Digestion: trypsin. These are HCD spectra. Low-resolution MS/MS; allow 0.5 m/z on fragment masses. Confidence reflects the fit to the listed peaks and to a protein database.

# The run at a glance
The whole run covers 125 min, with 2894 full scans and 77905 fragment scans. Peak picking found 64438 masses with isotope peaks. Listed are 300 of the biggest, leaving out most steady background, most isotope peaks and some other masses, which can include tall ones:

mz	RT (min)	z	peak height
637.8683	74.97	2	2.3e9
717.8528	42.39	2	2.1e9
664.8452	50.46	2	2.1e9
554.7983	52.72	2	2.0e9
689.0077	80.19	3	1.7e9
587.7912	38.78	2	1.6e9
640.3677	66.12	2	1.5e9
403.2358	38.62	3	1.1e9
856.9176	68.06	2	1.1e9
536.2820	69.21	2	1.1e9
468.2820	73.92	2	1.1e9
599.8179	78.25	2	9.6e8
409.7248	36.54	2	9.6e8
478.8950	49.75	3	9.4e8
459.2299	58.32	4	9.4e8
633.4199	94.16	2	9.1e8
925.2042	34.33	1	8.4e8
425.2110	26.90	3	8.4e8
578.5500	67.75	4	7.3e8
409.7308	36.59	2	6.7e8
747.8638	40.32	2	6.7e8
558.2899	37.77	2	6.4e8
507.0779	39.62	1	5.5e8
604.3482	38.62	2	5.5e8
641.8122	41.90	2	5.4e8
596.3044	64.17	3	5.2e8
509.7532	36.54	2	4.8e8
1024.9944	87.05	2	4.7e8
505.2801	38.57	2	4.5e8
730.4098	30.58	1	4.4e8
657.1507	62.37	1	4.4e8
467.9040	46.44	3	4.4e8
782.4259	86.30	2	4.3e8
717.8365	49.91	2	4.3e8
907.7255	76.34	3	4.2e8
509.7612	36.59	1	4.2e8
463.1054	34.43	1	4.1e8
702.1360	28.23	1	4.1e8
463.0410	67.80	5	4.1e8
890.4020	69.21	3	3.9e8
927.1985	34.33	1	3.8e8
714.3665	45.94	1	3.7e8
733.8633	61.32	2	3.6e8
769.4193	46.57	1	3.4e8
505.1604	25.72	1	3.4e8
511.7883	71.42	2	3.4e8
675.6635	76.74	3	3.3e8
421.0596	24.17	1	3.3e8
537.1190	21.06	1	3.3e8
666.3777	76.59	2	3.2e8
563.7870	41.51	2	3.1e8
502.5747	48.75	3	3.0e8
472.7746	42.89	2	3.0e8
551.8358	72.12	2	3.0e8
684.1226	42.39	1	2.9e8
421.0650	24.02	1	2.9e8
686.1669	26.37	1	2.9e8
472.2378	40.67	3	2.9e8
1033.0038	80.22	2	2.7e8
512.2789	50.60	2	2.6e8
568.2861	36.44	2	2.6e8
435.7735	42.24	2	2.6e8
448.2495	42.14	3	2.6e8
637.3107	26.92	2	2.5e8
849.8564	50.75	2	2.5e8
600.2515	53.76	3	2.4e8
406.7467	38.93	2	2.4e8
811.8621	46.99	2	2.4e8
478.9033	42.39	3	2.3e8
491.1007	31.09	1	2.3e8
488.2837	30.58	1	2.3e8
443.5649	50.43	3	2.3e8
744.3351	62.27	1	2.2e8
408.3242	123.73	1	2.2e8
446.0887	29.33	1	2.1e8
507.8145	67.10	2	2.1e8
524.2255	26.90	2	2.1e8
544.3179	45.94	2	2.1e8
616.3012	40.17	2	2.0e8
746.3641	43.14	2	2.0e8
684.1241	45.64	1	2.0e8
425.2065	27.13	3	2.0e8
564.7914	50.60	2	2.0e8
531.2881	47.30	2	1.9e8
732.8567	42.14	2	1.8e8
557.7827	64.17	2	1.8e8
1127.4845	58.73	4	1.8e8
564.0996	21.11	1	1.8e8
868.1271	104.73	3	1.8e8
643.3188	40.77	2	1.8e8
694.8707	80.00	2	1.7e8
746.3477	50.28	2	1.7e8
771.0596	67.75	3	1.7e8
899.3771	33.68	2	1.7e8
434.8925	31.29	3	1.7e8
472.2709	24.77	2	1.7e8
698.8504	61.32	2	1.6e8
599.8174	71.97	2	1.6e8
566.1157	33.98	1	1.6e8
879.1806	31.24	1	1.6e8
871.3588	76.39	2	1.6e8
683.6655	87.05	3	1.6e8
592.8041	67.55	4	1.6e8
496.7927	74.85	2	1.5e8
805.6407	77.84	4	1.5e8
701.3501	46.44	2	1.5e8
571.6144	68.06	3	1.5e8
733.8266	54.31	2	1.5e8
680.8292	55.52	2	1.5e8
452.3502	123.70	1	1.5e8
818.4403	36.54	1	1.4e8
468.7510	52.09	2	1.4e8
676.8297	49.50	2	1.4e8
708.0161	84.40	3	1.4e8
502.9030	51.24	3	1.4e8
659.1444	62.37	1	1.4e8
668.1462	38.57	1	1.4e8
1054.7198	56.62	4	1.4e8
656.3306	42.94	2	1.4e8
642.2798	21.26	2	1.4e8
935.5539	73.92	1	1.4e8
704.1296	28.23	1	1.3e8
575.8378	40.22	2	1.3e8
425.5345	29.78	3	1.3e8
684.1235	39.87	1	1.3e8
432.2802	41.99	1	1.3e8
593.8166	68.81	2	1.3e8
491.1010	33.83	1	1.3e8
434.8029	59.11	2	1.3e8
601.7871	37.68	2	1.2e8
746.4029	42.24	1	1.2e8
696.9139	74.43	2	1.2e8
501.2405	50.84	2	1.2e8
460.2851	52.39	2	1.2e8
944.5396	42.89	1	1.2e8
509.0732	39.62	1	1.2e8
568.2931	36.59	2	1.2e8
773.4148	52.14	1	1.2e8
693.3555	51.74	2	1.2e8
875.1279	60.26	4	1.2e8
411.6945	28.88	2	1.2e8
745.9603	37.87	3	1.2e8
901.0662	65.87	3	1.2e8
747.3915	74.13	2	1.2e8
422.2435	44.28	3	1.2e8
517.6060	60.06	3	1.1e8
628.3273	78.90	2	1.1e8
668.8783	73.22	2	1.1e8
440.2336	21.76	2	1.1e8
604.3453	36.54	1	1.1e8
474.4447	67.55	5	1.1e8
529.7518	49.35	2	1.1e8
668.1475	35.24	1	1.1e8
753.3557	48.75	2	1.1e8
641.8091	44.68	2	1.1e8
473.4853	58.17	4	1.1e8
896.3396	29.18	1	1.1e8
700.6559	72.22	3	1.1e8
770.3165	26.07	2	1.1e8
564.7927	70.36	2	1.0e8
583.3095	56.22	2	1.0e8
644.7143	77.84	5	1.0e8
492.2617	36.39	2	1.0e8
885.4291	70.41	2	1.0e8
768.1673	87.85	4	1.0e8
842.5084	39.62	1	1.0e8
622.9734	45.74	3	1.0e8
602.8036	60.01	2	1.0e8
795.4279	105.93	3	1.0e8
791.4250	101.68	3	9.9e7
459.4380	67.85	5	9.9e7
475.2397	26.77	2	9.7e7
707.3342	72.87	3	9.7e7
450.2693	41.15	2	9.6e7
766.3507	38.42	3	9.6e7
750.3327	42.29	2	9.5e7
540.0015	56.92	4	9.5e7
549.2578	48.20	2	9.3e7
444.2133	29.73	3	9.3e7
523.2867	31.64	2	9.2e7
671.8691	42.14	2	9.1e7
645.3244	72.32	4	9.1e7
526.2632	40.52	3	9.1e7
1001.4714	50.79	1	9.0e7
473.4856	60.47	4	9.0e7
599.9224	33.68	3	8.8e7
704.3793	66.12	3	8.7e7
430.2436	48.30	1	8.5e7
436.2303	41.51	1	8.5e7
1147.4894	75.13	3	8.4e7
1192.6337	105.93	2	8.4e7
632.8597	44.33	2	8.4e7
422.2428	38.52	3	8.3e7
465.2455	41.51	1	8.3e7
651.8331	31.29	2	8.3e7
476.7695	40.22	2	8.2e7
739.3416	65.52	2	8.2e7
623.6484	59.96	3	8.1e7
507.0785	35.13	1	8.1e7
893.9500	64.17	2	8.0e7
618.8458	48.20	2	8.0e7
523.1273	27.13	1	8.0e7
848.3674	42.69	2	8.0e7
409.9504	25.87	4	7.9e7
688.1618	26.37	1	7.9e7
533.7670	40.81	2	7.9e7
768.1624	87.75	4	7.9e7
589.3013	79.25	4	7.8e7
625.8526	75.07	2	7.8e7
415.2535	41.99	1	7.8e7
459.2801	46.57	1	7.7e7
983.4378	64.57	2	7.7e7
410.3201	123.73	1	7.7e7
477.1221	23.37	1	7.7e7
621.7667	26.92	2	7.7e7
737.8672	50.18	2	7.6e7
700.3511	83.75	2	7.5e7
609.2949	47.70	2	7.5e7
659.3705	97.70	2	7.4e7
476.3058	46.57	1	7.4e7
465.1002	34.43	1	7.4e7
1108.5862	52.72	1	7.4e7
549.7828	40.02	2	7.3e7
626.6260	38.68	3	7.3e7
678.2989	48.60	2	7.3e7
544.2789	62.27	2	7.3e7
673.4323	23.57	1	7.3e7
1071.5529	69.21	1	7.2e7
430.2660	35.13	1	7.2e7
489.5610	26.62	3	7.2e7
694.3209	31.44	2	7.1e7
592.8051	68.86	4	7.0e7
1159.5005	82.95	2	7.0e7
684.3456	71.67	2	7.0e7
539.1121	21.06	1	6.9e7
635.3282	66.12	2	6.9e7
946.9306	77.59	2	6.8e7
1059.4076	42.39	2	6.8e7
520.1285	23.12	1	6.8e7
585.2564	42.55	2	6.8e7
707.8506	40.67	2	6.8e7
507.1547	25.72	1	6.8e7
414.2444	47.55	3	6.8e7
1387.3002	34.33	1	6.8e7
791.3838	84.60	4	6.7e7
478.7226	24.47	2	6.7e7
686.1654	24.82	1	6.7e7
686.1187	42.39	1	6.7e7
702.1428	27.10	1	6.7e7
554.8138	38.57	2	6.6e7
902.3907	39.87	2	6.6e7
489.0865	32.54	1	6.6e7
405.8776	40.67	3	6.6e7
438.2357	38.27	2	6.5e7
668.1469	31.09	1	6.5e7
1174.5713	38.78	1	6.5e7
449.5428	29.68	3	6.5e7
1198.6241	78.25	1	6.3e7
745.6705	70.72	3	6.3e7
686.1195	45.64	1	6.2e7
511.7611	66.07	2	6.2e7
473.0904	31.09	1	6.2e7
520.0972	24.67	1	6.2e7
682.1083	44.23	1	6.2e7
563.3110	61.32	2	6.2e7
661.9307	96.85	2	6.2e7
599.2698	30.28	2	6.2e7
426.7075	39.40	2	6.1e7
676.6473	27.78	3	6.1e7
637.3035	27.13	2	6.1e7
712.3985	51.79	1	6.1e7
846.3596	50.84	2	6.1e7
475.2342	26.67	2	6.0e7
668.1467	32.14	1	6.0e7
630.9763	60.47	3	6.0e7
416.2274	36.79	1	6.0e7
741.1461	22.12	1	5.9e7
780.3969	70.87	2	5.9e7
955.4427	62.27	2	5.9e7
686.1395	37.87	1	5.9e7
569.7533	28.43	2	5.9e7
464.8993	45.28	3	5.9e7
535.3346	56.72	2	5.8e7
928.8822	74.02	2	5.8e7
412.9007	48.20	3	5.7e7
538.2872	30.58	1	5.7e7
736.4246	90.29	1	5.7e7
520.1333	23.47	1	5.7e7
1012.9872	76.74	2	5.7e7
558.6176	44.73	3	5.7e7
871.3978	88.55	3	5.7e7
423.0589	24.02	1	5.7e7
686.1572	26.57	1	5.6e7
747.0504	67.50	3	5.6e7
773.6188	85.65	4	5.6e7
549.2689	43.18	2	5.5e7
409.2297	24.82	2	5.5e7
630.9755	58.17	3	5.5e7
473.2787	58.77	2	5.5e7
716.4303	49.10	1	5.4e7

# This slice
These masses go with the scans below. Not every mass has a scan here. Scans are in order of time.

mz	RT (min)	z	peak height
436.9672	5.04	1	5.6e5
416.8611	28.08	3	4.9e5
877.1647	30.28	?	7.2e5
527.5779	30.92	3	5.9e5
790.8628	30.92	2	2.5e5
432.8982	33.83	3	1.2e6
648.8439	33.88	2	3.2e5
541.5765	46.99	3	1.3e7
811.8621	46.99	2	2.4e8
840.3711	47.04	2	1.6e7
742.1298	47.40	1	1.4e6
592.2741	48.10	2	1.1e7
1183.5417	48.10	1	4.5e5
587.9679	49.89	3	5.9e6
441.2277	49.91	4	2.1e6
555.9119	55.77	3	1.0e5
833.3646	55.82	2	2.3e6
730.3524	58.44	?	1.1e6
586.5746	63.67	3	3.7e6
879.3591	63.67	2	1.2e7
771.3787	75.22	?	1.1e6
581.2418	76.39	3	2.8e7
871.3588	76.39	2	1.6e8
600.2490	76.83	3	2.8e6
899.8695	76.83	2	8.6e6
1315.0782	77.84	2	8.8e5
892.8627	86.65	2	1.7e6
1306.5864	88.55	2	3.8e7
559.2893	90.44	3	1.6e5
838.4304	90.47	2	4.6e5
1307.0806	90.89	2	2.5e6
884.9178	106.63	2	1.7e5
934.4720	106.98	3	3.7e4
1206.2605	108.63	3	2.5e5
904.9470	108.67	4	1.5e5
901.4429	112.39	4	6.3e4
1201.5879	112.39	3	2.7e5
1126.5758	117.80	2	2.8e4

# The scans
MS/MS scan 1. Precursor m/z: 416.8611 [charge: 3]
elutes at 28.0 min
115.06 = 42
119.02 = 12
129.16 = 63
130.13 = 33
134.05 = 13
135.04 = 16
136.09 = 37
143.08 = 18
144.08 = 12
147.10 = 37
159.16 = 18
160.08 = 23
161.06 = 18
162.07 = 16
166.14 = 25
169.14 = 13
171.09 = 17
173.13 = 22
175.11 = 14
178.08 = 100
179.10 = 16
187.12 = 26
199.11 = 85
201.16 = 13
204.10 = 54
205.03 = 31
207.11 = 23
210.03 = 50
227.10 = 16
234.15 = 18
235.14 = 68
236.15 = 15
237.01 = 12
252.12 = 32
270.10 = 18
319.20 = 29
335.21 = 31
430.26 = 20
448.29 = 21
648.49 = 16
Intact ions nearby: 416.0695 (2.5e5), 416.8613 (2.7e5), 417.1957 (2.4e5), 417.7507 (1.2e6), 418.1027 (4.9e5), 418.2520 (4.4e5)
Ranking: no reliable match

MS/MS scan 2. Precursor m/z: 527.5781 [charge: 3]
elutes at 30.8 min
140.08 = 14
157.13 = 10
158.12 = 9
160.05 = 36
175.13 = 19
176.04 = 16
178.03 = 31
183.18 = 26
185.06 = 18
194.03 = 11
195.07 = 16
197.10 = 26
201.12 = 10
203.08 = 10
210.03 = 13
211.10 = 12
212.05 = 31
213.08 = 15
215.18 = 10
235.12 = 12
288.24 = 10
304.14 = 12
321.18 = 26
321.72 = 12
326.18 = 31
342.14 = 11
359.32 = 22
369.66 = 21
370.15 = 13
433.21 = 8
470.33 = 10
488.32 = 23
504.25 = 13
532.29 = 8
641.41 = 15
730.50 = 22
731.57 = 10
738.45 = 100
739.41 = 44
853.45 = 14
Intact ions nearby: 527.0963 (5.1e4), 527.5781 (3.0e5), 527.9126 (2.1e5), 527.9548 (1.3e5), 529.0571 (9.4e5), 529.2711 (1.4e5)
Ranking:
#1 ETEASPLDPHAEER | 99%
Peaks accounted for: y1-18 at 157.13, y1 at 175.13, a2 at 203.08, y2 at 304.14, y5^2+ at 321.18, b3-18 at 342.14, y3 at 433.21, y4 at 504.25, y9^2+ at 532.29, y5 at 641.41, y6 at 738.45, y6 iso1 at 739.41, y7 at 853.45

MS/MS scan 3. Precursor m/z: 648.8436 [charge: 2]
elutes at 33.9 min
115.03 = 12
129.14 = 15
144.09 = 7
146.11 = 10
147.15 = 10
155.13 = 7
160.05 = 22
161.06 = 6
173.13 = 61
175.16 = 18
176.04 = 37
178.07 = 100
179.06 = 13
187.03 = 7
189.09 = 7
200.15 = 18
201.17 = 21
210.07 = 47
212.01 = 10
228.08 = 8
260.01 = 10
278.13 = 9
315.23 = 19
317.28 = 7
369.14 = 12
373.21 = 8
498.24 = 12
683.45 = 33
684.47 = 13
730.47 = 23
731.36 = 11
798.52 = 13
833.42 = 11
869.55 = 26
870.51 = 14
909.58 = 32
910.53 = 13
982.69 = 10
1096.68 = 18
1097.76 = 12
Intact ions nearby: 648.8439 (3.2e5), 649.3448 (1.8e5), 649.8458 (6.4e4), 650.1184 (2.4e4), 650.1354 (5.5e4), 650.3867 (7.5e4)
Ranking:
#1 TVNIADGKWHR | 99%
Peaks accounted for: a2 at 173.13, y1 at 175.16, b2 at 201.17, b3 at 315.23, y3 at 498.24, y5 at 683.45, y5 iso1 at 684.47, y6 at 798.52, y7 at 869.55, y7 iso1 at 870.51, y8 at 982.69, y9 at 1096.68, y9 iso1 at 1097.76

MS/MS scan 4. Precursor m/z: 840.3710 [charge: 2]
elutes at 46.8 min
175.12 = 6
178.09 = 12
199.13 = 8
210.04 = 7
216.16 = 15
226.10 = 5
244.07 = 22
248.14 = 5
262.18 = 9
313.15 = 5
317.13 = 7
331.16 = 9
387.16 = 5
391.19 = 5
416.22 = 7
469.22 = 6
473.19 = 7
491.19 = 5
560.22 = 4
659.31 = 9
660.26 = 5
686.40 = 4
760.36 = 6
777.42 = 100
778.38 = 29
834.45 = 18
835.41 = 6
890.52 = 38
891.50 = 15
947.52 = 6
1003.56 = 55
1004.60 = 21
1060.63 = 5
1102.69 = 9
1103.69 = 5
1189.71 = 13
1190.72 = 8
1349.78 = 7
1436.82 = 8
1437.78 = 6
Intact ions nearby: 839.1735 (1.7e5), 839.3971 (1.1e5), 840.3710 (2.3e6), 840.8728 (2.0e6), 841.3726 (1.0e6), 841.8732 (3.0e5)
Ranking:
#1 [Carbamidomethyl]-GESC[Carbamidomethyl]SVLLPC[Carbamidomethyl]EESR | 55%
#2 GE[Carbamidomethyl]SC[Carbamidomethyl]SVLLPC[Carbamidomethyl]EESR | 20%
Peaks accounted for, assuming the first: y1 at 175.12, a2 at 216.16, b2-18 at 226.10, b2 at 244.07, y2 at 262.18, b3-18 at 313.15, b3 at 331.16, y3 at 391.19, b4-18 at 473.19, b4 at 491.19, b5-18 at 560.22, b6-18 at 659.31, y6-17 at 760.36, y6 at 777.42, y6 iso1 at 778.38, y7 at 890.52, y7 iso1 at 891.50, y8 at 1003.56, y8 iso1 at 1004.60, y9 at 1102.69, y9 iso1 at 1103.69, y10 at 1189.71, y10 iso1 at 1190.72, y11 at 1349.78, y12 at 1436.82, y12 iso1 at 1437.78

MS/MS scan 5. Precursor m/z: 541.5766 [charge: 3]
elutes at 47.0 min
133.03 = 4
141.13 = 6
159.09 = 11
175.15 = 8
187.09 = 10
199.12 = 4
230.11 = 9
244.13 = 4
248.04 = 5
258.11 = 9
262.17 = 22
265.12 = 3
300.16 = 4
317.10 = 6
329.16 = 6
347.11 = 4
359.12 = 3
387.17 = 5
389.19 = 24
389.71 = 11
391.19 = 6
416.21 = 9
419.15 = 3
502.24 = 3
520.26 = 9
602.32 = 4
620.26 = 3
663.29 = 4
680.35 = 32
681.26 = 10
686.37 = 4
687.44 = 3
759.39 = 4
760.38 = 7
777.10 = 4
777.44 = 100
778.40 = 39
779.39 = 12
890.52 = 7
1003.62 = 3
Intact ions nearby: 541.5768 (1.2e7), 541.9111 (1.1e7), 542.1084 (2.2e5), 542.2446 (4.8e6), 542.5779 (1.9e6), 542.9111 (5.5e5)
Ranking:
#1 GESC[Carbamidomethyl]SVLLPC[Carbamidomethyl]EESR | 99%
Peaks accounted for: a2 at 159.09, y1 at 175.15, b2 at 187.09, y2-18 at 244.13, y2 at 262.17, y6^2+ at 389.19, y3 at 391.19, b4-18 at 416.21, y4 at 520.26, b6-18 at 602.32, b6 at 620.26, y5-17 at 663.29, y5 at 680.35, y5 iso1 at 681.26, y6-18 at 759.39, y6-17 at 760.38, y6 at 777.44, y6 iso1 at 778.40, y7 at 890.52, y8 at 1003.62

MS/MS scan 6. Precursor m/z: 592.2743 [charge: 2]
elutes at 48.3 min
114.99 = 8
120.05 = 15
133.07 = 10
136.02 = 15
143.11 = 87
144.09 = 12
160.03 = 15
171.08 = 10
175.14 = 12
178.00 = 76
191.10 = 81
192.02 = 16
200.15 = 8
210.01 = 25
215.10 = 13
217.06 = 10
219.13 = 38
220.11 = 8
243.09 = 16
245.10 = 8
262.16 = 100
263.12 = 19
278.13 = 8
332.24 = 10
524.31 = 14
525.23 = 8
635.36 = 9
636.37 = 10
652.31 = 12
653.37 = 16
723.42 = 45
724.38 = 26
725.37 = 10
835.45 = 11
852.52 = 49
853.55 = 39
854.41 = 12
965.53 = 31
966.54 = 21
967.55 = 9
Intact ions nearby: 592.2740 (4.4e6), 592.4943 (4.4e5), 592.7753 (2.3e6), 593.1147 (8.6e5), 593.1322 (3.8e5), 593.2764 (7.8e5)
Ranking:
#1 SMLEAQFDSR | 99%
Peaks accounted for: Imm-F at 120.05, y1 at 175.14, a2 at 191.10, b2 at 219.13, y2-17 at 245.10, y2 at 262.16, b3 at 332.24, y4 at 524.31, y5-17 at 635.36, y5 at 652.31, y6 at 723.42, y6 iso1 at 724.38, y7-17 at 835.45, y7 at 852.52, y8 at 965.53, y8 iso1 at 966.54

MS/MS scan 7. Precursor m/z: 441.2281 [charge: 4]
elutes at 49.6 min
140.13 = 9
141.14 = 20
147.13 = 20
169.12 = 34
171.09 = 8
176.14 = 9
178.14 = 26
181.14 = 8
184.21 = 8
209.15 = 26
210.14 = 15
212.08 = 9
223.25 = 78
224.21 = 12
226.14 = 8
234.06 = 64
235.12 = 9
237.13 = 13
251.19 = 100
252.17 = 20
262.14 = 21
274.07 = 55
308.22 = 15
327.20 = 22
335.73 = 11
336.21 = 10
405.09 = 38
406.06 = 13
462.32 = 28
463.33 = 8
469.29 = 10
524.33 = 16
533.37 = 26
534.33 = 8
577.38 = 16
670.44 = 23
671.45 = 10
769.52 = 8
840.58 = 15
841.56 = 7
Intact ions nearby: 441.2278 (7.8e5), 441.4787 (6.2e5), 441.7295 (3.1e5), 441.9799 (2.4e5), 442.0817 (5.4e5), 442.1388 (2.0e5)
Ranking:
#1 HLPNDFTPAVHASLDK | 99%
Peaks accounted for: y1 at 147.13, a2 at 223.25, b2 at 251.19, y2 at 262.14, y6^2+ at 335.73, y4 or b4 at 462.32, y9^2+ at 469.29, y5 at 533.37, y5 iso1 at 534.33, b5 at 577.38, y6 at 670.44, y6 iso1 at 671.45, y7 at 769.52, y8 at 840.58, y8 iso1 at 841.56

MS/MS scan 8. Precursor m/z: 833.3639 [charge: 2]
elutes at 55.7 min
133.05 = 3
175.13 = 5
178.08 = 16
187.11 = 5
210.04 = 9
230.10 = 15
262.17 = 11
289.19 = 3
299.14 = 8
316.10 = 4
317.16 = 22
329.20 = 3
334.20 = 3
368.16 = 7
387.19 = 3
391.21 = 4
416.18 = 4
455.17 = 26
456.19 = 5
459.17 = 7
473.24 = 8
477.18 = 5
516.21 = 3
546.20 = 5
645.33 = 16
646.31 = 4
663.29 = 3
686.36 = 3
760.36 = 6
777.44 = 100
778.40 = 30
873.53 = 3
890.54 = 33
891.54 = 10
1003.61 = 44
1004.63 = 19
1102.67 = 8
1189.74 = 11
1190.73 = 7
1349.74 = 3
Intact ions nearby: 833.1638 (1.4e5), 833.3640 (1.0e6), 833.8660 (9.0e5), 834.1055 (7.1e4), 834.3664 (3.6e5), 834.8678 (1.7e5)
Against scan 5, this peptide measures about 43.01 Da heavier. The peaks in common include scan 5's y1, y2, y3, y6, y7 and y8. Moved by the same mass: scan 5's b2 to 230.10.
Ranking:
#1 [Carbamyl]-GESC[Carbamidomethyl]SVLLPC[Carbamidomethyl]EESR | 85%
Peaks accounted for: y1 at 175.13, b2 at 230.10, y2 at 262.17, a3 at 289.19, b3-18 at 299.14, b3 at 317.16, y3 at 391.21, b4-18 at 459.17, b4 at 477.18, b5-18 at 546.20, b6-18 at 645.33, b6-18 iso1 at 646.31, y6-17 at 760.36, y6 at 777.44, y6 iso1 at 778.40, y7-17 at 873.53, y7 at 890.54, y7 iso1 at 891.54, y8 at 1003.61, y8 iso1 at 1004.63, y9 at 1102.67, y10 at 1189.74, y10 iso1 at 1190.73, y11 at 1349.74

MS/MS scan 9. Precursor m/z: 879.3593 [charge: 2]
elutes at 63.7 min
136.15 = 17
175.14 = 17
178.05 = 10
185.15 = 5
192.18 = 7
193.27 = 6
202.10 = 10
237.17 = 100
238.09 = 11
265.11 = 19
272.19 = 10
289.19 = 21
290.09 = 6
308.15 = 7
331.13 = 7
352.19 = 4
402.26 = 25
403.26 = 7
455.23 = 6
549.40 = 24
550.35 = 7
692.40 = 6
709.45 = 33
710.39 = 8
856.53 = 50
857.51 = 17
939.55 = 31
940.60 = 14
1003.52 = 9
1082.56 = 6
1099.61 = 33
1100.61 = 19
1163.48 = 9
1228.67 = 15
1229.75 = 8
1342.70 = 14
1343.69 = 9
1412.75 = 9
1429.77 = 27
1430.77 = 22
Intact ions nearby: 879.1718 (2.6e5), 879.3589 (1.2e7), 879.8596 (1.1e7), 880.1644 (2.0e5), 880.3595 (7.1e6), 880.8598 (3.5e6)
Ranking:
#1 TYSNEC[Carbamidomethyl]M[Oxidation]FC[Carbamidomethyl]FLNR | 95%
Peaks accounted for: Imm-Y at 136.15, y1 at 175.14, a2 at 237.17, b2 at 265.11, y2-17 at 272.19, y2 at 289.19, b3 at 352.19, y3 at 402.26, y3 iso1 at 403.26, y4 at 549.40, y4 iso1 at 550.35, y5-17 at 692.40, y5 at 709.45, y5 iso1 at 710.39, y6 at 856.53, y6 iso1 at 857.51, y7 at 1003.52, y8 at 1163.48

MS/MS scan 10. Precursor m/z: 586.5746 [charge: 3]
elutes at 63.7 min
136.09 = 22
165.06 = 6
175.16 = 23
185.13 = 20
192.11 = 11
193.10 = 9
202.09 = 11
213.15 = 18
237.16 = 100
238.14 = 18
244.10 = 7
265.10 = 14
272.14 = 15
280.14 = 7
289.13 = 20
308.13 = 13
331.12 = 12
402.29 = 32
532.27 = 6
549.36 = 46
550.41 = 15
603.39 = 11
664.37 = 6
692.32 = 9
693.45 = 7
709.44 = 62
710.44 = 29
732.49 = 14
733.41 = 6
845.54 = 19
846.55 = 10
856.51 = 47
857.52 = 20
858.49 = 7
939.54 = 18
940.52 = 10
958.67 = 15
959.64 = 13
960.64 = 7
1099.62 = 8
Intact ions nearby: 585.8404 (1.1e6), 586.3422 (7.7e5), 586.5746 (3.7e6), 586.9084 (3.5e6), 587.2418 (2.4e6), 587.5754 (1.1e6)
The same neutral mass as scan 9, in a different charge state and at about the same time. The peaks in common include that scan's b2, y1, y2, y3, y4, y5 and y6.
Ranking:
#1 TYSNEC[Carbamidomethyl]M[Oxidation]FC[Carbamidomethyl]FLNR | 98%
Peaks accounted for: Imm-Y at 136.09, y1 at 175.16, a2 at 237.16, b2 at 265.10, y2-17 at 272.14, y2 at 289.13, y3 at 402.29, y4-17 at 532.27, y4 at 549.36, y4 iso1 at 550.41, y5-17 at 692.32, y5 at 709.44, y5 iso1 at 710.44, y6 at 856.51, y6 iso1 at 857.52

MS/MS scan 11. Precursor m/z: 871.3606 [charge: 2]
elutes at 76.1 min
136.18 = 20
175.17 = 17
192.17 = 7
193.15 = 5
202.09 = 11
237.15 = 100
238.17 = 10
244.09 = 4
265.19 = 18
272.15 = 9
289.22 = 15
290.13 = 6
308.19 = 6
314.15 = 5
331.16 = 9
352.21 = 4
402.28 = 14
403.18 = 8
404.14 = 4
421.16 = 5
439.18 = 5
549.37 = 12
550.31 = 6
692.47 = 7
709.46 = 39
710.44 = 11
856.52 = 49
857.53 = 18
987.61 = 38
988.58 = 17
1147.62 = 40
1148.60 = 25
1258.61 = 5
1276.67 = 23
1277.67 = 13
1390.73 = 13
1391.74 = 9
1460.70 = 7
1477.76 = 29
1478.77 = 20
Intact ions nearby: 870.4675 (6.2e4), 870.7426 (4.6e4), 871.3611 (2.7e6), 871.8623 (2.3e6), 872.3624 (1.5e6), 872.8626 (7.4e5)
Relative to scan 10, the neutral mass is about 16.00 Da lighter. Shared peaks include that scan's b2, y1, y2, y3, y4, y5 and y6.
Ranking:
#1 TYSNEC[Carbamidomethyl]MFC[Carbamidomethyl]FLNR | 99%
Peaks accounted for: Imm-Y at 136.18, y1 at 175.17, a2 at 237.15, b2 at 265.19, y2-17 at 272.15, y2 at 289.22, b3 at 352.21, y3 at 402.28, y4 at 549.37, y4 iso1 at 550.31, y5-17 at 692.47, y5 at 709.46, y5 iso1 at 710.44, y6 at 856.52, y6 iso1 at 857.53, y7 at 987.61, y7 iso1 at 988.58, y8 at 1147.62, y8 iso1 at 1148.60, y9-18 at 1258.61, y9 at 1276.67, y9 iso1 at 1277.67, y10 at 1390.73, y10 iso1 at 1391.74, y11-17 at 1460.70, y11 at 1477.76, y11 iso1 at 1478.77

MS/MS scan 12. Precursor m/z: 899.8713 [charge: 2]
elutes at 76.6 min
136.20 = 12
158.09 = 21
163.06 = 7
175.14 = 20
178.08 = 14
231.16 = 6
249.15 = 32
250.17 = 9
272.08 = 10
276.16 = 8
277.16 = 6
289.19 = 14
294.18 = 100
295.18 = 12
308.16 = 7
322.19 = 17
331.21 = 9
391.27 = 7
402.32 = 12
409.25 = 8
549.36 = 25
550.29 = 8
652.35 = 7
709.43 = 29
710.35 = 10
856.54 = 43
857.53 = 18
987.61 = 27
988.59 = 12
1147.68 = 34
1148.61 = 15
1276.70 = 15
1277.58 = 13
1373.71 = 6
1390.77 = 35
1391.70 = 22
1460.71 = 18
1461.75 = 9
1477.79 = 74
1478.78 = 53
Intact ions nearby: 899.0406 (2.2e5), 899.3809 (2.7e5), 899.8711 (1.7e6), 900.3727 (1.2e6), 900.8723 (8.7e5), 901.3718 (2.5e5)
Compared with scan 11, this peptide measures about 57.02 Da heavier. Shared peaks include that scan's y4, y5, y6, y7, y8, y9, y10 and y11. Moved by the same mass: that scan's b2 to 322.19, b3 to 409.25.
Ranking:
#1 [Carbamidomethyl]-TYSNEC[Carbamidomethyl]MFC[Carbamidomethyl]FLNR | 50%
Peaks accounted for: Imm-Y at 136.20, y1-17 at 158.09, y1 at 175.14, y2-17 at 272.08, y2 at 289.19, a2 at 294.18, b2 at 322.19, b3-18 at 391.27, y3 at 402.32, b3 at 409.25, y4 at 549.36, y4 iso1 at 550.29, b5 at 652.35, y5 at 709.43, y5 iso1 at 710.35, y6 at 856.54, y6 iso1 at 857.53, y7 at 987.61, y7 iso1 at 988.59, y8 at 1147.68, y8 iso1 at 1148.61, y9 at 1276.70, y9 iso1 at 1277.58, y10-17 at 1373.71, y10 at 1390.77, y10 iso1 at 1391.70, y11-17 at 1460.71, y11-17 iso1 at 1461.75, y11 at 1477.79, y11 iso1 at 1478.78

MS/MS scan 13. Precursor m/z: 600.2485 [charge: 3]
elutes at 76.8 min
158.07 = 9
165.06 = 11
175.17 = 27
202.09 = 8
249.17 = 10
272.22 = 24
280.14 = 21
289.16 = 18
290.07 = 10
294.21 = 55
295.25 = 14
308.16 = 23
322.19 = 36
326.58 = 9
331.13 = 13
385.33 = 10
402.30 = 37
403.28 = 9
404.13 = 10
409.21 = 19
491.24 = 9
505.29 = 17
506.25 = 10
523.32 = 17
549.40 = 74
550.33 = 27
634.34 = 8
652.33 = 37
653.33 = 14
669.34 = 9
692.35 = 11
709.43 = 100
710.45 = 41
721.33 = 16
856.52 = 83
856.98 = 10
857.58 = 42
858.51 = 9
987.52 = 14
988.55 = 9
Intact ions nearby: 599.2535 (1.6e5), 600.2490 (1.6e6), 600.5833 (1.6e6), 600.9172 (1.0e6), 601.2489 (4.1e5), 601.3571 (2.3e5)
Compared with scan 11, this peptide measures about 57.02 Da heavier. The peaks in common include that scan's y1, y2, y3, y4, y5, y6 and y7. Shifted by that mass: that scan's b2 to 322.19, b3 to 409.21.
Ranking:
#1 [Carbamidomethyl]-TYSNEC[Carbamidomethyl]MFC[Carbamidomethyl]FLNR | 75%
Peaks accounted for: y1-17 at 158.07, y1 at 175.17, y2-17 at 272.22, y2 at 289.16, a2 at 294.21, b2 at 322.19, y3-17 at 385.33, y3 at 402.30, y3 iso1 at 403.28, b3 at 409.21, b4-18 at 505.29, b4 at 523.32, y4 at 549.40, y4 iso1 at 550.33, b5-18 at 634.34, b5 at 652.33, b5 iso1 at 653.33, y5-17 at 692.35, y5 at 709.43, y5 iso1 at 710.45, y6 at 856.52, y7 at 987.52, y7 iso1 at 988.55

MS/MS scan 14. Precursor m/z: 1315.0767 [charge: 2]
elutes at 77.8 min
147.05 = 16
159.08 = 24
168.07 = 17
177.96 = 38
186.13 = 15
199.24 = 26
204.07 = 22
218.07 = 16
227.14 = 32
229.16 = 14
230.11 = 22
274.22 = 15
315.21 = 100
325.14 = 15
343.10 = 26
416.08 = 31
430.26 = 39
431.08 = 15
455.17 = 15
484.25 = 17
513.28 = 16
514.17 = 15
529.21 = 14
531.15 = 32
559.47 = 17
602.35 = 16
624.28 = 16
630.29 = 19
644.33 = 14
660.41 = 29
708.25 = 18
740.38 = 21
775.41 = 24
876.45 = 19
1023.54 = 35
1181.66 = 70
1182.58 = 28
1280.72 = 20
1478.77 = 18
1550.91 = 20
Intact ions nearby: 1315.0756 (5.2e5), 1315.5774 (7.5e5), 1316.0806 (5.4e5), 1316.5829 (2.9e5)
Ranking:
#1 LLNN[Deamidated]WDVC[Carbamidomethyl]ADM[Oxidation]VGTFTDTEDPAK | 40%
#2 LLN[Deamidated]NWDVC[Carbamidomethyl]ADM[Oxidation]VGTFTDTEDPAK | 35%
Peaks accounted for, assuming the first: y1 at 147.05, Imm-W at 159.08, a2 at 199.24, y2 at 218.07, b2 at 227.14, y3 at 315.21, y4 at 430.26, y4 iso1 at 431.08, y5 at 559.47, b5-18 at 624.28, y6 at 660.41, b6-17 at 740.38, y7 at 775.41, y8 at 876.45, y9 at 1023.54, y11 at 1181.66, y11 iso1 at 1182.58, y12 at 1280.72

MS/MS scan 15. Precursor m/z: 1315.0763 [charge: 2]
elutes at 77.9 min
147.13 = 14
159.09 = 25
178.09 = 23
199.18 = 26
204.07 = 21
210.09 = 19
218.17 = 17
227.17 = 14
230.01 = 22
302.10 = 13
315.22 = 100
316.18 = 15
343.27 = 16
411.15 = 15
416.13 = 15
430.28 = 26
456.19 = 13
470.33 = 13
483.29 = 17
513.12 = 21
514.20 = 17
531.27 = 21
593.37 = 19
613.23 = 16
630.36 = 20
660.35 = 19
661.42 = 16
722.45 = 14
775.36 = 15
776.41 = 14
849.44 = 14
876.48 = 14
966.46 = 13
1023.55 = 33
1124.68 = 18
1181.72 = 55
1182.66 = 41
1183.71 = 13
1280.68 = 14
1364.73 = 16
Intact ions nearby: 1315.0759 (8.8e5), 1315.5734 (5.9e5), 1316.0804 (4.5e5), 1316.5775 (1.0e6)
Ranking:
#1 LLNN[Deamidated]WDVC[Carbamidomethyl]ADM[Oxidation]VGTFTDTEDPAK | 55%
#2 LLN[Deamidated]NWDVC[Carbamidomethyl]ADM[Oxidation]VGTFTDTEDPAK | 40%
Peaks accounted for, assuming the first: y1 at 147.13, Imm-W at 159.09, a2 at 199.18, y2 at 218.17, b2 at 227.17, y3 at 315.22, y4 at 430.28, b4 at 456.19, y6 at 660.35, y7 at 775.36, y8 at 876.48, y9 at 1023.55, y10 at 1124.68, y11 at 1181.72, y11 iso1 at 1182.66, y12 at 1280.68

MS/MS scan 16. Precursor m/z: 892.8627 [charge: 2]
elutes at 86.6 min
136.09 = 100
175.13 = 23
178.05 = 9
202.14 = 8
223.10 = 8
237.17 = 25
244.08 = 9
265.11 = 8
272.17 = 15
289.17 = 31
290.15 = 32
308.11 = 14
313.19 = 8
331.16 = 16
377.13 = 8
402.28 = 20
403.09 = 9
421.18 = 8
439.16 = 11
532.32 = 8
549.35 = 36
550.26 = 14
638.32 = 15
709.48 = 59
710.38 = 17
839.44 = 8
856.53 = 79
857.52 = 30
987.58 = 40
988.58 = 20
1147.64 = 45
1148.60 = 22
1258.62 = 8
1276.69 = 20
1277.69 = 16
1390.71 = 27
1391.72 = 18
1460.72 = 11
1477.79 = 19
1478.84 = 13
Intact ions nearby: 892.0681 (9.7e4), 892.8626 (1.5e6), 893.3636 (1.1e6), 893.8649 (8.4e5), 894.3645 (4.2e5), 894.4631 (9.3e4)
Compared with scan 11, the neutral mass is about 43.00 Da heavier. Shared peaks include that scan's y4, y5, y6, y7, y8, y9, y10 and y11. Shifted by that mass: scan 11's b2 to 308.11.
Ranking:
#1 [Carbamyl]-TYSNEC[Carbamidomethyl]MFC[Carbamidomethyl]FLNR | 85%
Peaks accounted for: Imm-Y at 136.09, y1 at 175.13, y2-17 at 272.17, y2 at 289.17, b2-18 at 290.15, b2 at 308.11, b3-18 at 377.13, y3 at 402.28, y4-17 at 532.32, y4 at 549.35, y4 iso1 at 550.26, b5 at 638.32, y5 at 709.48, y5 iso1 at 710.38, y6-17 at 839.44, y6 at 856.53, y6 iso1 at 857.52, y7 at 987.58, y7 iso1 at 988.58, y8 at 1147.64, y8 iso1 at 1148.60, y9-18 at 1258.62, y9 at 1276.69, y9 iso1 at 1277.69, y10 at 1390.71, y10 iso1 at 1391.72, y11-17 at 1460.72, y11 at 1477.79, y11 iso1 at 1478.84

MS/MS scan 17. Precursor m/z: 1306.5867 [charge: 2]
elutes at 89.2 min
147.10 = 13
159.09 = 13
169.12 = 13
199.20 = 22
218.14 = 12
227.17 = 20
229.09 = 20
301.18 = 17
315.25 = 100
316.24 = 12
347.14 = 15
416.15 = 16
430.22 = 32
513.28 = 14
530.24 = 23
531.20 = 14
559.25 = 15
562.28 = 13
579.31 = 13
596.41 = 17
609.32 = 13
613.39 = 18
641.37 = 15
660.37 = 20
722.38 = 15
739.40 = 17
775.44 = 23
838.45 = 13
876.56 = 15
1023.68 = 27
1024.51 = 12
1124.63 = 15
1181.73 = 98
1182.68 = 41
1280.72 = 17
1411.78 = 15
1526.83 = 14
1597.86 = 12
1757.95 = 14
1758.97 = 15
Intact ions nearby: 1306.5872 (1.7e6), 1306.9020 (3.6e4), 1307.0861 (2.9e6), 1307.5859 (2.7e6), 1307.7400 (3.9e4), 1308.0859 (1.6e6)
Ranking:
#1 LLNNWDVC[Carbamidomethyl]ADMVGTFTDTEDPAK | 99%
Peaks accounted for: y1 at 147.10, Imm-W at 159.09, a2 at 199.20, y2 at 218.14, b2 at 227.17, y3 at 315.25, y4 at 430.22, y5 at 559.25, a5 at 613.39, b5 at 641.37, y6 at 660.37, b6-17 at 739.40, y7 at 775.44, b7-17 at 838.45, y8 at 876.56, y9 at 1023.68, y9 iso1 at 1024.51, y10 at 1124.63, y11 at 1181.73, y11 iso1 at 1182.68, y12 at 1280.72, y13 at 1411.78, y14 at 1526.83, y15 at 1597.86, y16 at 1757.95, y16 iso1 at 1758.97

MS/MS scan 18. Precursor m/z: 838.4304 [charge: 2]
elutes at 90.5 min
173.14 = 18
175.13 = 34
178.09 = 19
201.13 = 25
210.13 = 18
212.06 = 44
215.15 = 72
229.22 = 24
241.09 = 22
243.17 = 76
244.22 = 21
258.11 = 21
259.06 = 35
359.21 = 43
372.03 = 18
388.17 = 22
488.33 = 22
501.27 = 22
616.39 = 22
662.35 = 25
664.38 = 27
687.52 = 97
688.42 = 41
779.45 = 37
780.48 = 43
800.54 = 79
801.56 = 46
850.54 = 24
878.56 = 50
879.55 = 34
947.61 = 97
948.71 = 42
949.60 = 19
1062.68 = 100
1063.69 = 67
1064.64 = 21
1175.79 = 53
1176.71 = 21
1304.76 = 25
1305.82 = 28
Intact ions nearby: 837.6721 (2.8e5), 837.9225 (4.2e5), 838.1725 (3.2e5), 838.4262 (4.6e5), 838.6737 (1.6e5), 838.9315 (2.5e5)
Ranking:
#1 LEEEIDFLAQELAR | 99%
Peaks accounted for: y1 at 175.13, a2 at 215.15, y2-17 at 229.22, b2 at 243.17, y3 at 359.21, b3 at 372.03, y4 at 488.33, b4 at 501.27, y5 at 616.39, y6 at 687.52, y6 iso1 at 688.42, y7 at 800.54, y7 iso1 at 801.56, y8 at 947.61, y8 iso1 at 948.71, y9 at 1062.68, y9 iso1 at 1063.69, y10 at 1175.79, y10 iso1 at 1176.71, y11 at 1304.76

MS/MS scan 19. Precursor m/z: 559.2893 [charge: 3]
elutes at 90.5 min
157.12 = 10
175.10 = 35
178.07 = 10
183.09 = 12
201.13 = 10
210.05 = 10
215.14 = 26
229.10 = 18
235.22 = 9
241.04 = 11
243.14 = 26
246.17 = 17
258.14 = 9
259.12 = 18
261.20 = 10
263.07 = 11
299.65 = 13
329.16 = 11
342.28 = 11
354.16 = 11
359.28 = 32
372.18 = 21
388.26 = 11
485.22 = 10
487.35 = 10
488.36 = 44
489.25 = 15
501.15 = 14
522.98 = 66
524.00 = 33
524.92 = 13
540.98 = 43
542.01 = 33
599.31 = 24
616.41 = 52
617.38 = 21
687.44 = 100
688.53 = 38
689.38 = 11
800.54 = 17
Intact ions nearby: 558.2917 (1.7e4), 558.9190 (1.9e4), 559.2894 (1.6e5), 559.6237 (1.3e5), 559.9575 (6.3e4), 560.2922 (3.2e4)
Same neutral mass as scan 18, at another charge and at about the same time. Shared peaks include scan 18's b3, b4, y1, y3, y4, y5, y6 and y7.
Ranking:
#1 LEEEIDFLAQELAR | 99%
Peaks accounted for: y1-18 at 157.12, y1 at 175.10, a2 at 215.14, b2 at 243.14, y2 at 246.17, y3-17 at 342.28, b3-18 at 354.16, y3 at 359.28, b3 at 372.18, y4 at 488.36, y4 iso1 at 489.25, b4 at 501.15, y5-17 at 599.31, y5 at 616.41, y5 iso1 at 617.38, y6 at 687.44, y6 iso1 at 688.53, y7 at 800.54

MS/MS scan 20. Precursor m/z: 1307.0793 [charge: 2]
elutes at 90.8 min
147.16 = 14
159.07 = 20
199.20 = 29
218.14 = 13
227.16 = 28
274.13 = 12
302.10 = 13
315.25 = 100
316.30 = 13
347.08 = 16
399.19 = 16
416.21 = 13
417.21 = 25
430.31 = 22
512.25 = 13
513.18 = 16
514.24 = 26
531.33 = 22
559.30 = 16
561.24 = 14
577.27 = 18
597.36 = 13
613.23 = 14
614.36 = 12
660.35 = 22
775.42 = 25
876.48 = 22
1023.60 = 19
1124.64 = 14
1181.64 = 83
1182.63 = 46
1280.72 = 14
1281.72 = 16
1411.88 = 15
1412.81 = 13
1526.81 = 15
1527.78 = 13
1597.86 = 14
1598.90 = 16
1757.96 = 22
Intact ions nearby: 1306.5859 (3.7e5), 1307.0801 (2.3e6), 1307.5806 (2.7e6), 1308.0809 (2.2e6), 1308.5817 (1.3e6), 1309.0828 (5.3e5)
Against scan 17, this peptide measures about 0.99 Da heavier. Recurring here: that scan's y9, y10, y11, y12, y13, y14, y15 and y16.
Ranking:
#1 LLN[Deamidated]NWDVC[Carbamidomethyl]ADMVGTFTDTEDPAK | 50%
#2 LLNN[Deamidated]WDVC[Carbamidomethyl]ADMVGTFTDTEDPAK | 45%
Peaks accounted for, assuming the first: y1 at 147.16, Imm-W at 159.07, a2 at 199.20, y2 at 218.14, b2 at 227.16, y3 at 315.25, y4 at 430.31, y5 at 559.30, y6 at 660.35, y7 at 775.42, y8 at 876.48, y9 at 1023.60, y10 at 1124.64, y11 at 1181.64, y11 iso1 at 1182.63, y12 at 1280.72, y13 at 1411.88, y13 iso1 at 1412.81, y14 at 1526.81, y14 iso1 at 1527.78, y15 at 1597.86, y15 iso1 at 1598.90, y16 at 1757.96

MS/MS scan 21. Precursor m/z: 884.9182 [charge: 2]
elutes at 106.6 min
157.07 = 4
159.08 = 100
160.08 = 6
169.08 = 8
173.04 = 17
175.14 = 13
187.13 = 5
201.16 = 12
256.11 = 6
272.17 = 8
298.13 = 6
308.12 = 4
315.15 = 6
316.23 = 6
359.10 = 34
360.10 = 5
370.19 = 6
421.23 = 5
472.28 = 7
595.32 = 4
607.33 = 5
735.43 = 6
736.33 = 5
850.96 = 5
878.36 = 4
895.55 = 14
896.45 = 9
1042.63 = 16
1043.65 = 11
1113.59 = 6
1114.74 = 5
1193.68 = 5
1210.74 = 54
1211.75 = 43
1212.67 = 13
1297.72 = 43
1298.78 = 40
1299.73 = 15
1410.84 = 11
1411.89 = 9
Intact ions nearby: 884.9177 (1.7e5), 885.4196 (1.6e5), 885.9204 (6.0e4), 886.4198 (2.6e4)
Ranking:
#1 [Carbamyl]-EWISPAFC[Carbamidomethyl]QWFVR | 85%
Peaks accounted for: y1-18 at 157.07, Imm-W at 159.08, b1 at 173.04, y1 at 175.14, y2-18 at 256.11, b2 at 359.10, b2 iso1 at 360.10, y3 at 421.23, b3 at 472.28, y4 at 607.33, y5 at 735.43, y6-17 at 878.36, y6 at 895.55, y6 iso1 at 896.45, y7 at 1042.63, y7 iso1 at 1043.65, y8 at 1113.59, y8 iso1 at 1114.74, y9-17 at 1193.68, y9 at 1210.74, y9 iso1 at 1211.75, y10 at 1297.72, y10 iso1 at 1298.78, y11 at 1410.84, y11 iso1 at 1411.89

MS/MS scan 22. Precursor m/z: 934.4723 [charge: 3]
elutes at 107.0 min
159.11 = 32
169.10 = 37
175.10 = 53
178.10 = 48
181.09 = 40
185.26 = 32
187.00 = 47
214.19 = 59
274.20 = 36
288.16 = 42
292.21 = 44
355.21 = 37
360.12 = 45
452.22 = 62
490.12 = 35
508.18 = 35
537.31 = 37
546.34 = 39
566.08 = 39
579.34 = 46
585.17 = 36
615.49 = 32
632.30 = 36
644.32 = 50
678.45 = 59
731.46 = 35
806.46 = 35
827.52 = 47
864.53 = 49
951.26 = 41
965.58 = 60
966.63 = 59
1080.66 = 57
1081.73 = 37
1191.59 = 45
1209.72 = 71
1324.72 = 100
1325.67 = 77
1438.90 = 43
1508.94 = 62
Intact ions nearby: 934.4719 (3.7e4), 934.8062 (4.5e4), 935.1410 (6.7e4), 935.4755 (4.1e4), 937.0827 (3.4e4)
Ranking:
#1 QLINYVLGTYQAIDEDTGEVASFVR | 99%
Peaks accounted for: y1 at 175.10, a2 at 214.19, y2 at 274.20, b3 at 355.21, y4 at 508.18, y5 at 579.34, b5 at 632.30, y6 at 678.45, b6 at 731.46, y8 at 864.53, y17^2+ at 951.26, y9 at 965.58, y10 at 1080.66, y10 iso1 at 1081.73, y11 at 1209.72, y12 at 1324.72, y12 iso1 at 1325.67, y14 at 1508.94

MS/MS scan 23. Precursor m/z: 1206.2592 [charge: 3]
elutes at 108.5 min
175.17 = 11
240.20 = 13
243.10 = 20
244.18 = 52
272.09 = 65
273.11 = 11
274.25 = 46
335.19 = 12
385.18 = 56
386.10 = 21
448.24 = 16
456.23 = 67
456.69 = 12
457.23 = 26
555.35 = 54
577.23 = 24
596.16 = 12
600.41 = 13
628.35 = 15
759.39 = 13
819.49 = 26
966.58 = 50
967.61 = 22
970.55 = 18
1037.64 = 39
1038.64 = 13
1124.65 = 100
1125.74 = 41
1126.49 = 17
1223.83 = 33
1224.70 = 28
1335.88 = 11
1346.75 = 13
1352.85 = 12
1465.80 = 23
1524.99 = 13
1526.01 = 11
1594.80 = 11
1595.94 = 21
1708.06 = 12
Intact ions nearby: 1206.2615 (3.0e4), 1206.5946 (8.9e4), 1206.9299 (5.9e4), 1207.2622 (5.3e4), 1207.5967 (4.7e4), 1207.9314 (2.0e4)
Ranking:
#1 [Carbamidomethyl]-DVLAVIEKPTGSEQPAGC[Carbamidomethyl]LENQVSAFLEEIC[Carbamidomethyl]R | 65%
#2 D[Carbamidomethyl]VLAVIEKPTGSEQPAGC[Carbamidomethyl]LENQVSAFLEEIC[Carbamidomethyl]R | 5%
Peaks accounted for, assuming the first: y1 at 175.17, a2 at 244.18, b2 at 272.09, y2 at 335.19, b3 at 385.18, y3 at 448.24, b4 at 456.23, b5 at 555.35, y4 at 577.23, y6 at 819.49, y7 at 966.58, y7 iso1 at 967.61, y8 at 1037.64, y8 iso1 at 1038.64, y9 at 1124.65, y9 iso1 at 1125.74, y10 at 1223.83, y10 iso1 at 1224.70, y24^2+ at 1346.75, y12 at 1465.80, b14 at 1524.99, b14 iso1 at 1526.01, y13 at 1594.80, y14 at 1708.06

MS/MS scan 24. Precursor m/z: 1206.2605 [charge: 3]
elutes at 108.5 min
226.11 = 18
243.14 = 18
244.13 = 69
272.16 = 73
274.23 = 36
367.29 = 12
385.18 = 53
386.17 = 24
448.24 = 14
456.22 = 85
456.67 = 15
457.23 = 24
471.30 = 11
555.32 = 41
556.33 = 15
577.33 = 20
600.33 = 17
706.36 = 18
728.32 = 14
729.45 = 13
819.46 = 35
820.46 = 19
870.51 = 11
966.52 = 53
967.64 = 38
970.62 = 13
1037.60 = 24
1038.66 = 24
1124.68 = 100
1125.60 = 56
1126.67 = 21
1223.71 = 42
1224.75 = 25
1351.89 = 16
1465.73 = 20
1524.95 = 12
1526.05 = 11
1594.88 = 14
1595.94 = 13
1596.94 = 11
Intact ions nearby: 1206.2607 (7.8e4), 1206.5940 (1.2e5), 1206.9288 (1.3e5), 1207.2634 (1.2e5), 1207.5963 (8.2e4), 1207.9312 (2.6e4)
Ranking:
#1 [Carbamidomethyl]-DVLAVIEKPTGSEQPAGC[Carbamidomethyl]LENQVSAFLEEIC[Carbamidomethyl]R | 60%
#2 D[Carbamidomethyl]VLAVIEKPTGSEQPAGC[Carbamidomethyl]LENQVSAFLEEIC[Carbamidomethyl]R | 10%
Peaks accounted for, assuming the first: a2 at 244.13, b2 at 272.16, b3-18 at 367.29, b3 at 385.18, y3 at 448.24, b4 at 456.22, b5 at 555.32, b5 iso1 at 556.33, y4 at 577.33, y5 at 706.36, y6 at 819.46, y6 iso1 at 820.46, y7 at 966.52, y7 iso1 at 967.64, y8 at 1037.60, y9 at 1124.68, y9 iso1 at 1125.60, y10 at 1223.71, y10 iso1 at 1224.75, y11 at 1351.89, y12 at 1465.73, b14 at 1524.95, b14 iso1 at 1526.05, y13 at 1594.88, y13 iso1 at 1595.94

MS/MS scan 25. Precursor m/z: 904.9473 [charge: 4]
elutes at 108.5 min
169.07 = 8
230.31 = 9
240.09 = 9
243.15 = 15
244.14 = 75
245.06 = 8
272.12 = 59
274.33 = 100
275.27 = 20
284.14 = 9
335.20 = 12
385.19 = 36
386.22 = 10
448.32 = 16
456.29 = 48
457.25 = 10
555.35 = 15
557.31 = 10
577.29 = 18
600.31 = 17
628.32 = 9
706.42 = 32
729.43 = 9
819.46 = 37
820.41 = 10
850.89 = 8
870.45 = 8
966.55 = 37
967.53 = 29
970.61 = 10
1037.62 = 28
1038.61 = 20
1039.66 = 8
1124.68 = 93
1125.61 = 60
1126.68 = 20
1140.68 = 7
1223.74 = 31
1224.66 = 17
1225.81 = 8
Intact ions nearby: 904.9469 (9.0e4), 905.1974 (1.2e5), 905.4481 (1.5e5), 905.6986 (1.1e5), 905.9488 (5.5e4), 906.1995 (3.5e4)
Ranking:
#1 [Carbamidomethyl]-DVLAVIEKPTGSEQPAGC[Carbamidomethyl]LENQVSAFLEEIC[Carbamidomethyl]R | 35%
#2 D[Carbamidomethyl]VLAVIEKPTGSEQPAGC[Carbamidomethyl]LENQVSAFLEEIC[Carbamidomethyl]R | 5%
Peaks accounted for, assuming the first: a2 at 244.14, b2 at 272.12, y2 at 335.20, b3 at 385.19, b3 iso1 at 386.22, y3 at 448.32, b4 at 456.29, b4 iso1 at 457.25, b5 at 555.35, y4 at 577.29, y5 at 706.42, y6 at 819.46, y6 iso1 at 820.41, y7 at 966.55, y7 iso1 at 967.53, y8 at 1037.62, y8 iso1 at 1038.61, y9 at 1124.68, y9 iso1 at 1125.61, y10 at 1223.74, y10 iso1 at 1224.66

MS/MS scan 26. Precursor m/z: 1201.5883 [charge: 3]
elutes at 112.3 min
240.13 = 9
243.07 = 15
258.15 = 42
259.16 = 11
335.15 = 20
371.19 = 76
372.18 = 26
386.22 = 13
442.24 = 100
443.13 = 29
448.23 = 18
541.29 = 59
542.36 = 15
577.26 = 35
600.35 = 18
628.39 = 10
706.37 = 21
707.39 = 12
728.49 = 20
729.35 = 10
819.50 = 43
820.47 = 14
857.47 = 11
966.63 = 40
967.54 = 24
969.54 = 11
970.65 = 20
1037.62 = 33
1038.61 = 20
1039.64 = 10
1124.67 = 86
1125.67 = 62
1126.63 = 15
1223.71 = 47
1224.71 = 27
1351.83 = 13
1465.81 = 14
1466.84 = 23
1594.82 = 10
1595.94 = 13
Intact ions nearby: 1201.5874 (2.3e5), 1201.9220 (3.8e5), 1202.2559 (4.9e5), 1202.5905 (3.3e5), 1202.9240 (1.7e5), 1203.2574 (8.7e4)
Ranking:
#1 [Carbamyl]-DVLAVIEKPTGSEQPAGC[Carbamidomethyl]LENQVSAFLEEIC[Carbamidomethyl]R | 85%
Peaks accounted for: b2-18 at 240.13, b2 at 258.15, y2 at 335.15, b3 at 371.19, b3 iso1 at 372.18, b4 at 442.24, b4 iso1 at 443.13, y3 at 448.23, b5 at 541.29, b5 iso1 at 542.36, y4 at 577.26, y5 at 706.37, y5 iso1 at 707.39, y6 at 819.50, y6 iso1 at 820.47, y7 at 966.63, y7 iso1 at 967.54, y8 at 1037.62, y8 iso1 at 1038.61, y9 at 1124.67, y9 iso1 at 1125.67, y10 at 1223.71, y10 iso1 at 1224.71, y11 at 1351.83, y12 at 1465.81, y13 at 1594.82

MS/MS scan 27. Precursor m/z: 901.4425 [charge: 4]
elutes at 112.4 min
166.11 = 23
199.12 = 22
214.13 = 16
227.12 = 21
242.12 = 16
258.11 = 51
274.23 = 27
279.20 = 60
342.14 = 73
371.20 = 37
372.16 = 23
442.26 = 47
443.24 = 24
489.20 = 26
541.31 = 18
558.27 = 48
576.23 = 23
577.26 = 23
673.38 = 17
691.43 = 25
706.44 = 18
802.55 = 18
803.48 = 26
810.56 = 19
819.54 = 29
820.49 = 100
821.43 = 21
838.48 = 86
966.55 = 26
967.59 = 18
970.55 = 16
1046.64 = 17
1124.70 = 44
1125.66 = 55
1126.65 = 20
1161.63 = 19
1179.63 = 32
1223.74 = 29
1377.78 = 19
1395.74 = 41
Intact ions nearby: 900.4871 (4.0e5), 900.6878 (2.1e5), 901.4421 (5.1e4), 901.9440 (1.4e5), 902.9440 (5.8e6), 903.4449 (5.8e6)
Ranking:
#1 [Carbamyl]-DVLAVIEKPTGSEQPAGC[Carbamidomethyl]LENQVSAFLEEIC[Carbamidomethyl]R | 40%
Peaks accounted for: b2 at 258.11, b3 at 371.20, b4 at 442.26, b5 at 541.31, y4 at 577.26, y5 at 706.44, y6-17 at 802.55, y6 at 819.54, y7 at 966.55, y7 iso1 at 967.59, y9 at 1124.70, y10 at 1223.74

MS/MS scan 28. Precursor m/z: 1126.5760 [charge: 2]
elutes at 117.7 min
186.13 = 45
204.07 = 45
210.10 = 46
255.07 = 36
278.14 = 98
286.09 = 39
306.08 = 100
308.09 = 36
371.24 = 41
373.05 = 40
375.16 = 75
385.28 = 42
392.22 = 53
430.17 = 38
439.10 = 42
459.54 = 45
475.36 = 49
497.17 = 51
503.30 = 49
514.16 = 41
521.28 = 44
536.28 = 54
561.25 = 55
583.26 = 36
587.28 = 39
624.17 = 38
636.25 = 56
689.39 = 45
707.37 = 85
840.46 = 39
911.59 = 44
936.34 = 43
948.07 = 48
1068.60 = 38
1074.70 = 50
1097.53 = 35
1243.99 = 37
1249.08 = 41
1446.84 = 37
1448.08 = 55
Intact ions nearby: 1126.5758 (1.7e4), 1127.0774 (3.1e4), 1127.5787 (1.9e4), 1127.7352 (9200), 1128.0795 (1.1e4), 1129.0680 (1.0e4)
Ranking:
#1 [Carbamidomethyl]-TFSQWVFGPAYFVEYLIK | 40%
Peaks accounted for: a2 at 278.14, b2 at 306.08, b3-18 at 375.16, b4-18 at 503.30, b4 at 521.28, y4 at 536.28, b5-18 at 689.39, b5 at 707.37, y7 at 911.59, y8 at 1074.70, y12 at 1446.84

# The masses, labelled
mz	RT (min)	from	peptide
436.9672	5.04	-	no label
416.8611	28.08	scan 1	no label
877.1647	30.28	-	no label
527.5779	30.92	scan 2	ETEASPLDPHAEER
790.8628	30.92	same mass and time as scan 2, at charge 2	ETEASPLDPHAEER
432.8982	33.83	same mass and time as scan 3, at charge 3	TVNIADGKWHR
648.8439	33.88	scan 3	TVNIADGKWHR
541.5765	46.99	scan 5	GESC[Carbamidomethyl]SVLLPC[Carbamidomethyl]EESR
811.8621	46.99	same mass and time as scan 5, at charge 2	GESC[Carbamidomethyl]SVLLPC[Carbamidomethyl]EESR
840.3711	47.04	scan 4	[Carbamidomethyl]-GESC[Carbamidomethyl]SVLLPC[Carbamidomethyl]EESR (uncertain)
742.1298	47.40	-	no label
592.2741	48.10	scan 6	SMLEAQFDSR
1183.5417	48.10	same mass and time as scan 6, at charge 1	SMLEAQFDSR
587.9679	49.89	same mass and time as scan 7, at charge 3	HLPNDFTPAVHASLDK
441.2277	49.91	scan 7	HLPNDFTPAVHASLDK
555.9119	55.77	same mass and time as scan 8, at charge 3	[Carbamyl]-GESC[Carbamidomethyl]SVLLPC[Carbamidomethyl]EESR
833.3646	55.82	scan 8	[Carbamyl]-GESC[Carbamidomethyl]SVLLPC[Carbamidomethyl]EESR
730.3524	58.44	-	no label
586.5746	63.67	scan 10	TYSNEC[Carbamidomethyl]M[Oxidation]FC[Carbamidomethyl]FLNR
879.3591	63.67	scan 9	TYSNEC[Carbamidomethyl]M[Oxidation]FC[Carbamidomethyl]FLNR
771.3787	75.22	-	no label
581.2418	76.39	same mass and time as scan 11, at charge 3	TYSNEC[Carbamidomethyl]MFC[Carbamidomethyl]FLNR
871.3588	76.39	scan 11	TYSNEC[Carbamidomethyl]MFC[Carbamidomethyl]FLNR
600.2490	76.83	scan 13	[Carbamidomethyl]-TYSNEC[Carbamidomethyl]MFC[Carbamidomethyl]FLNR (uncertain)
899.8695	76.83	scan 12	[Carbamidomethyl]-TYSNEC[Carbamidomethyl]MFC[Carbamidomethyl]FLNR (uncertain)
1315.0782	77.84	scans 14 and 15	LLNN[Deamidated]WDVC[Carbamidomethyl]ADM[Oxidation]VGTFTDTEDPAK (site uncertain)
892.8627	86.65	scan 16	[Carbamyl]-TYSNEC[Carbamidomethyl]MFC[Carbamidomethyl]FLNR
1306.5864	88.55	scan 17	LLNNWDVC[Carbamidomethyl]ADMVGTFTDTEDPAK
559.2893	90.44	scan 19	LEEEIDFLAQELAR
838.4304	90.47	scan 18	LEEEIDFLAQELAR
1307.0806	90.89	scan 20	LLN[Deamidated]NWDVC[Carbamidomethyl]ADMVGTFTDTEDPAK (site uncertain)
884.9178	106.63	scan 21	[Carbamyl]-EWISPAFC[Carbamidomethyl]QWFVR
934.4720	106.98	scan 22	QLINYVLGTYQAIDEDTGEVASFVR
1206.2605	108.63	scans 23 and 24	[Carbamidomethyl]-DVLAVIEKPTGSEQPAGC[Carbamidomethyl]LENQVSAFLEEIC[Carbamidomethyl]R (uncertain)
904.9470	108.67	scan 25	[Carbamidomethyl]-DVLAVIEKPTGSEQPAGC[Carbamidomethyl]LENQVSAFLEEIC[Carbamidomethyl]R (only a guess)
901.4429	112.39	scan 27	[Carbamyl]-DVLAVIEKPTGSEQPAGC[Carbamidomethyl]LENQVSAFLEEIC[Carbamidomethyl]R (only a guess)
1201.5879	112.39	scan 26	[Carbamyl]-DVLAVIEKPTGSEQPAGC[Carbamidomethyl]LENQVSAFLEEIC[Carbamidomethyl]R
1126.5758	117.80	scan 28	[Carbamidomethyl]-TFSQWVFGPAYFVEYLIK (only a guess)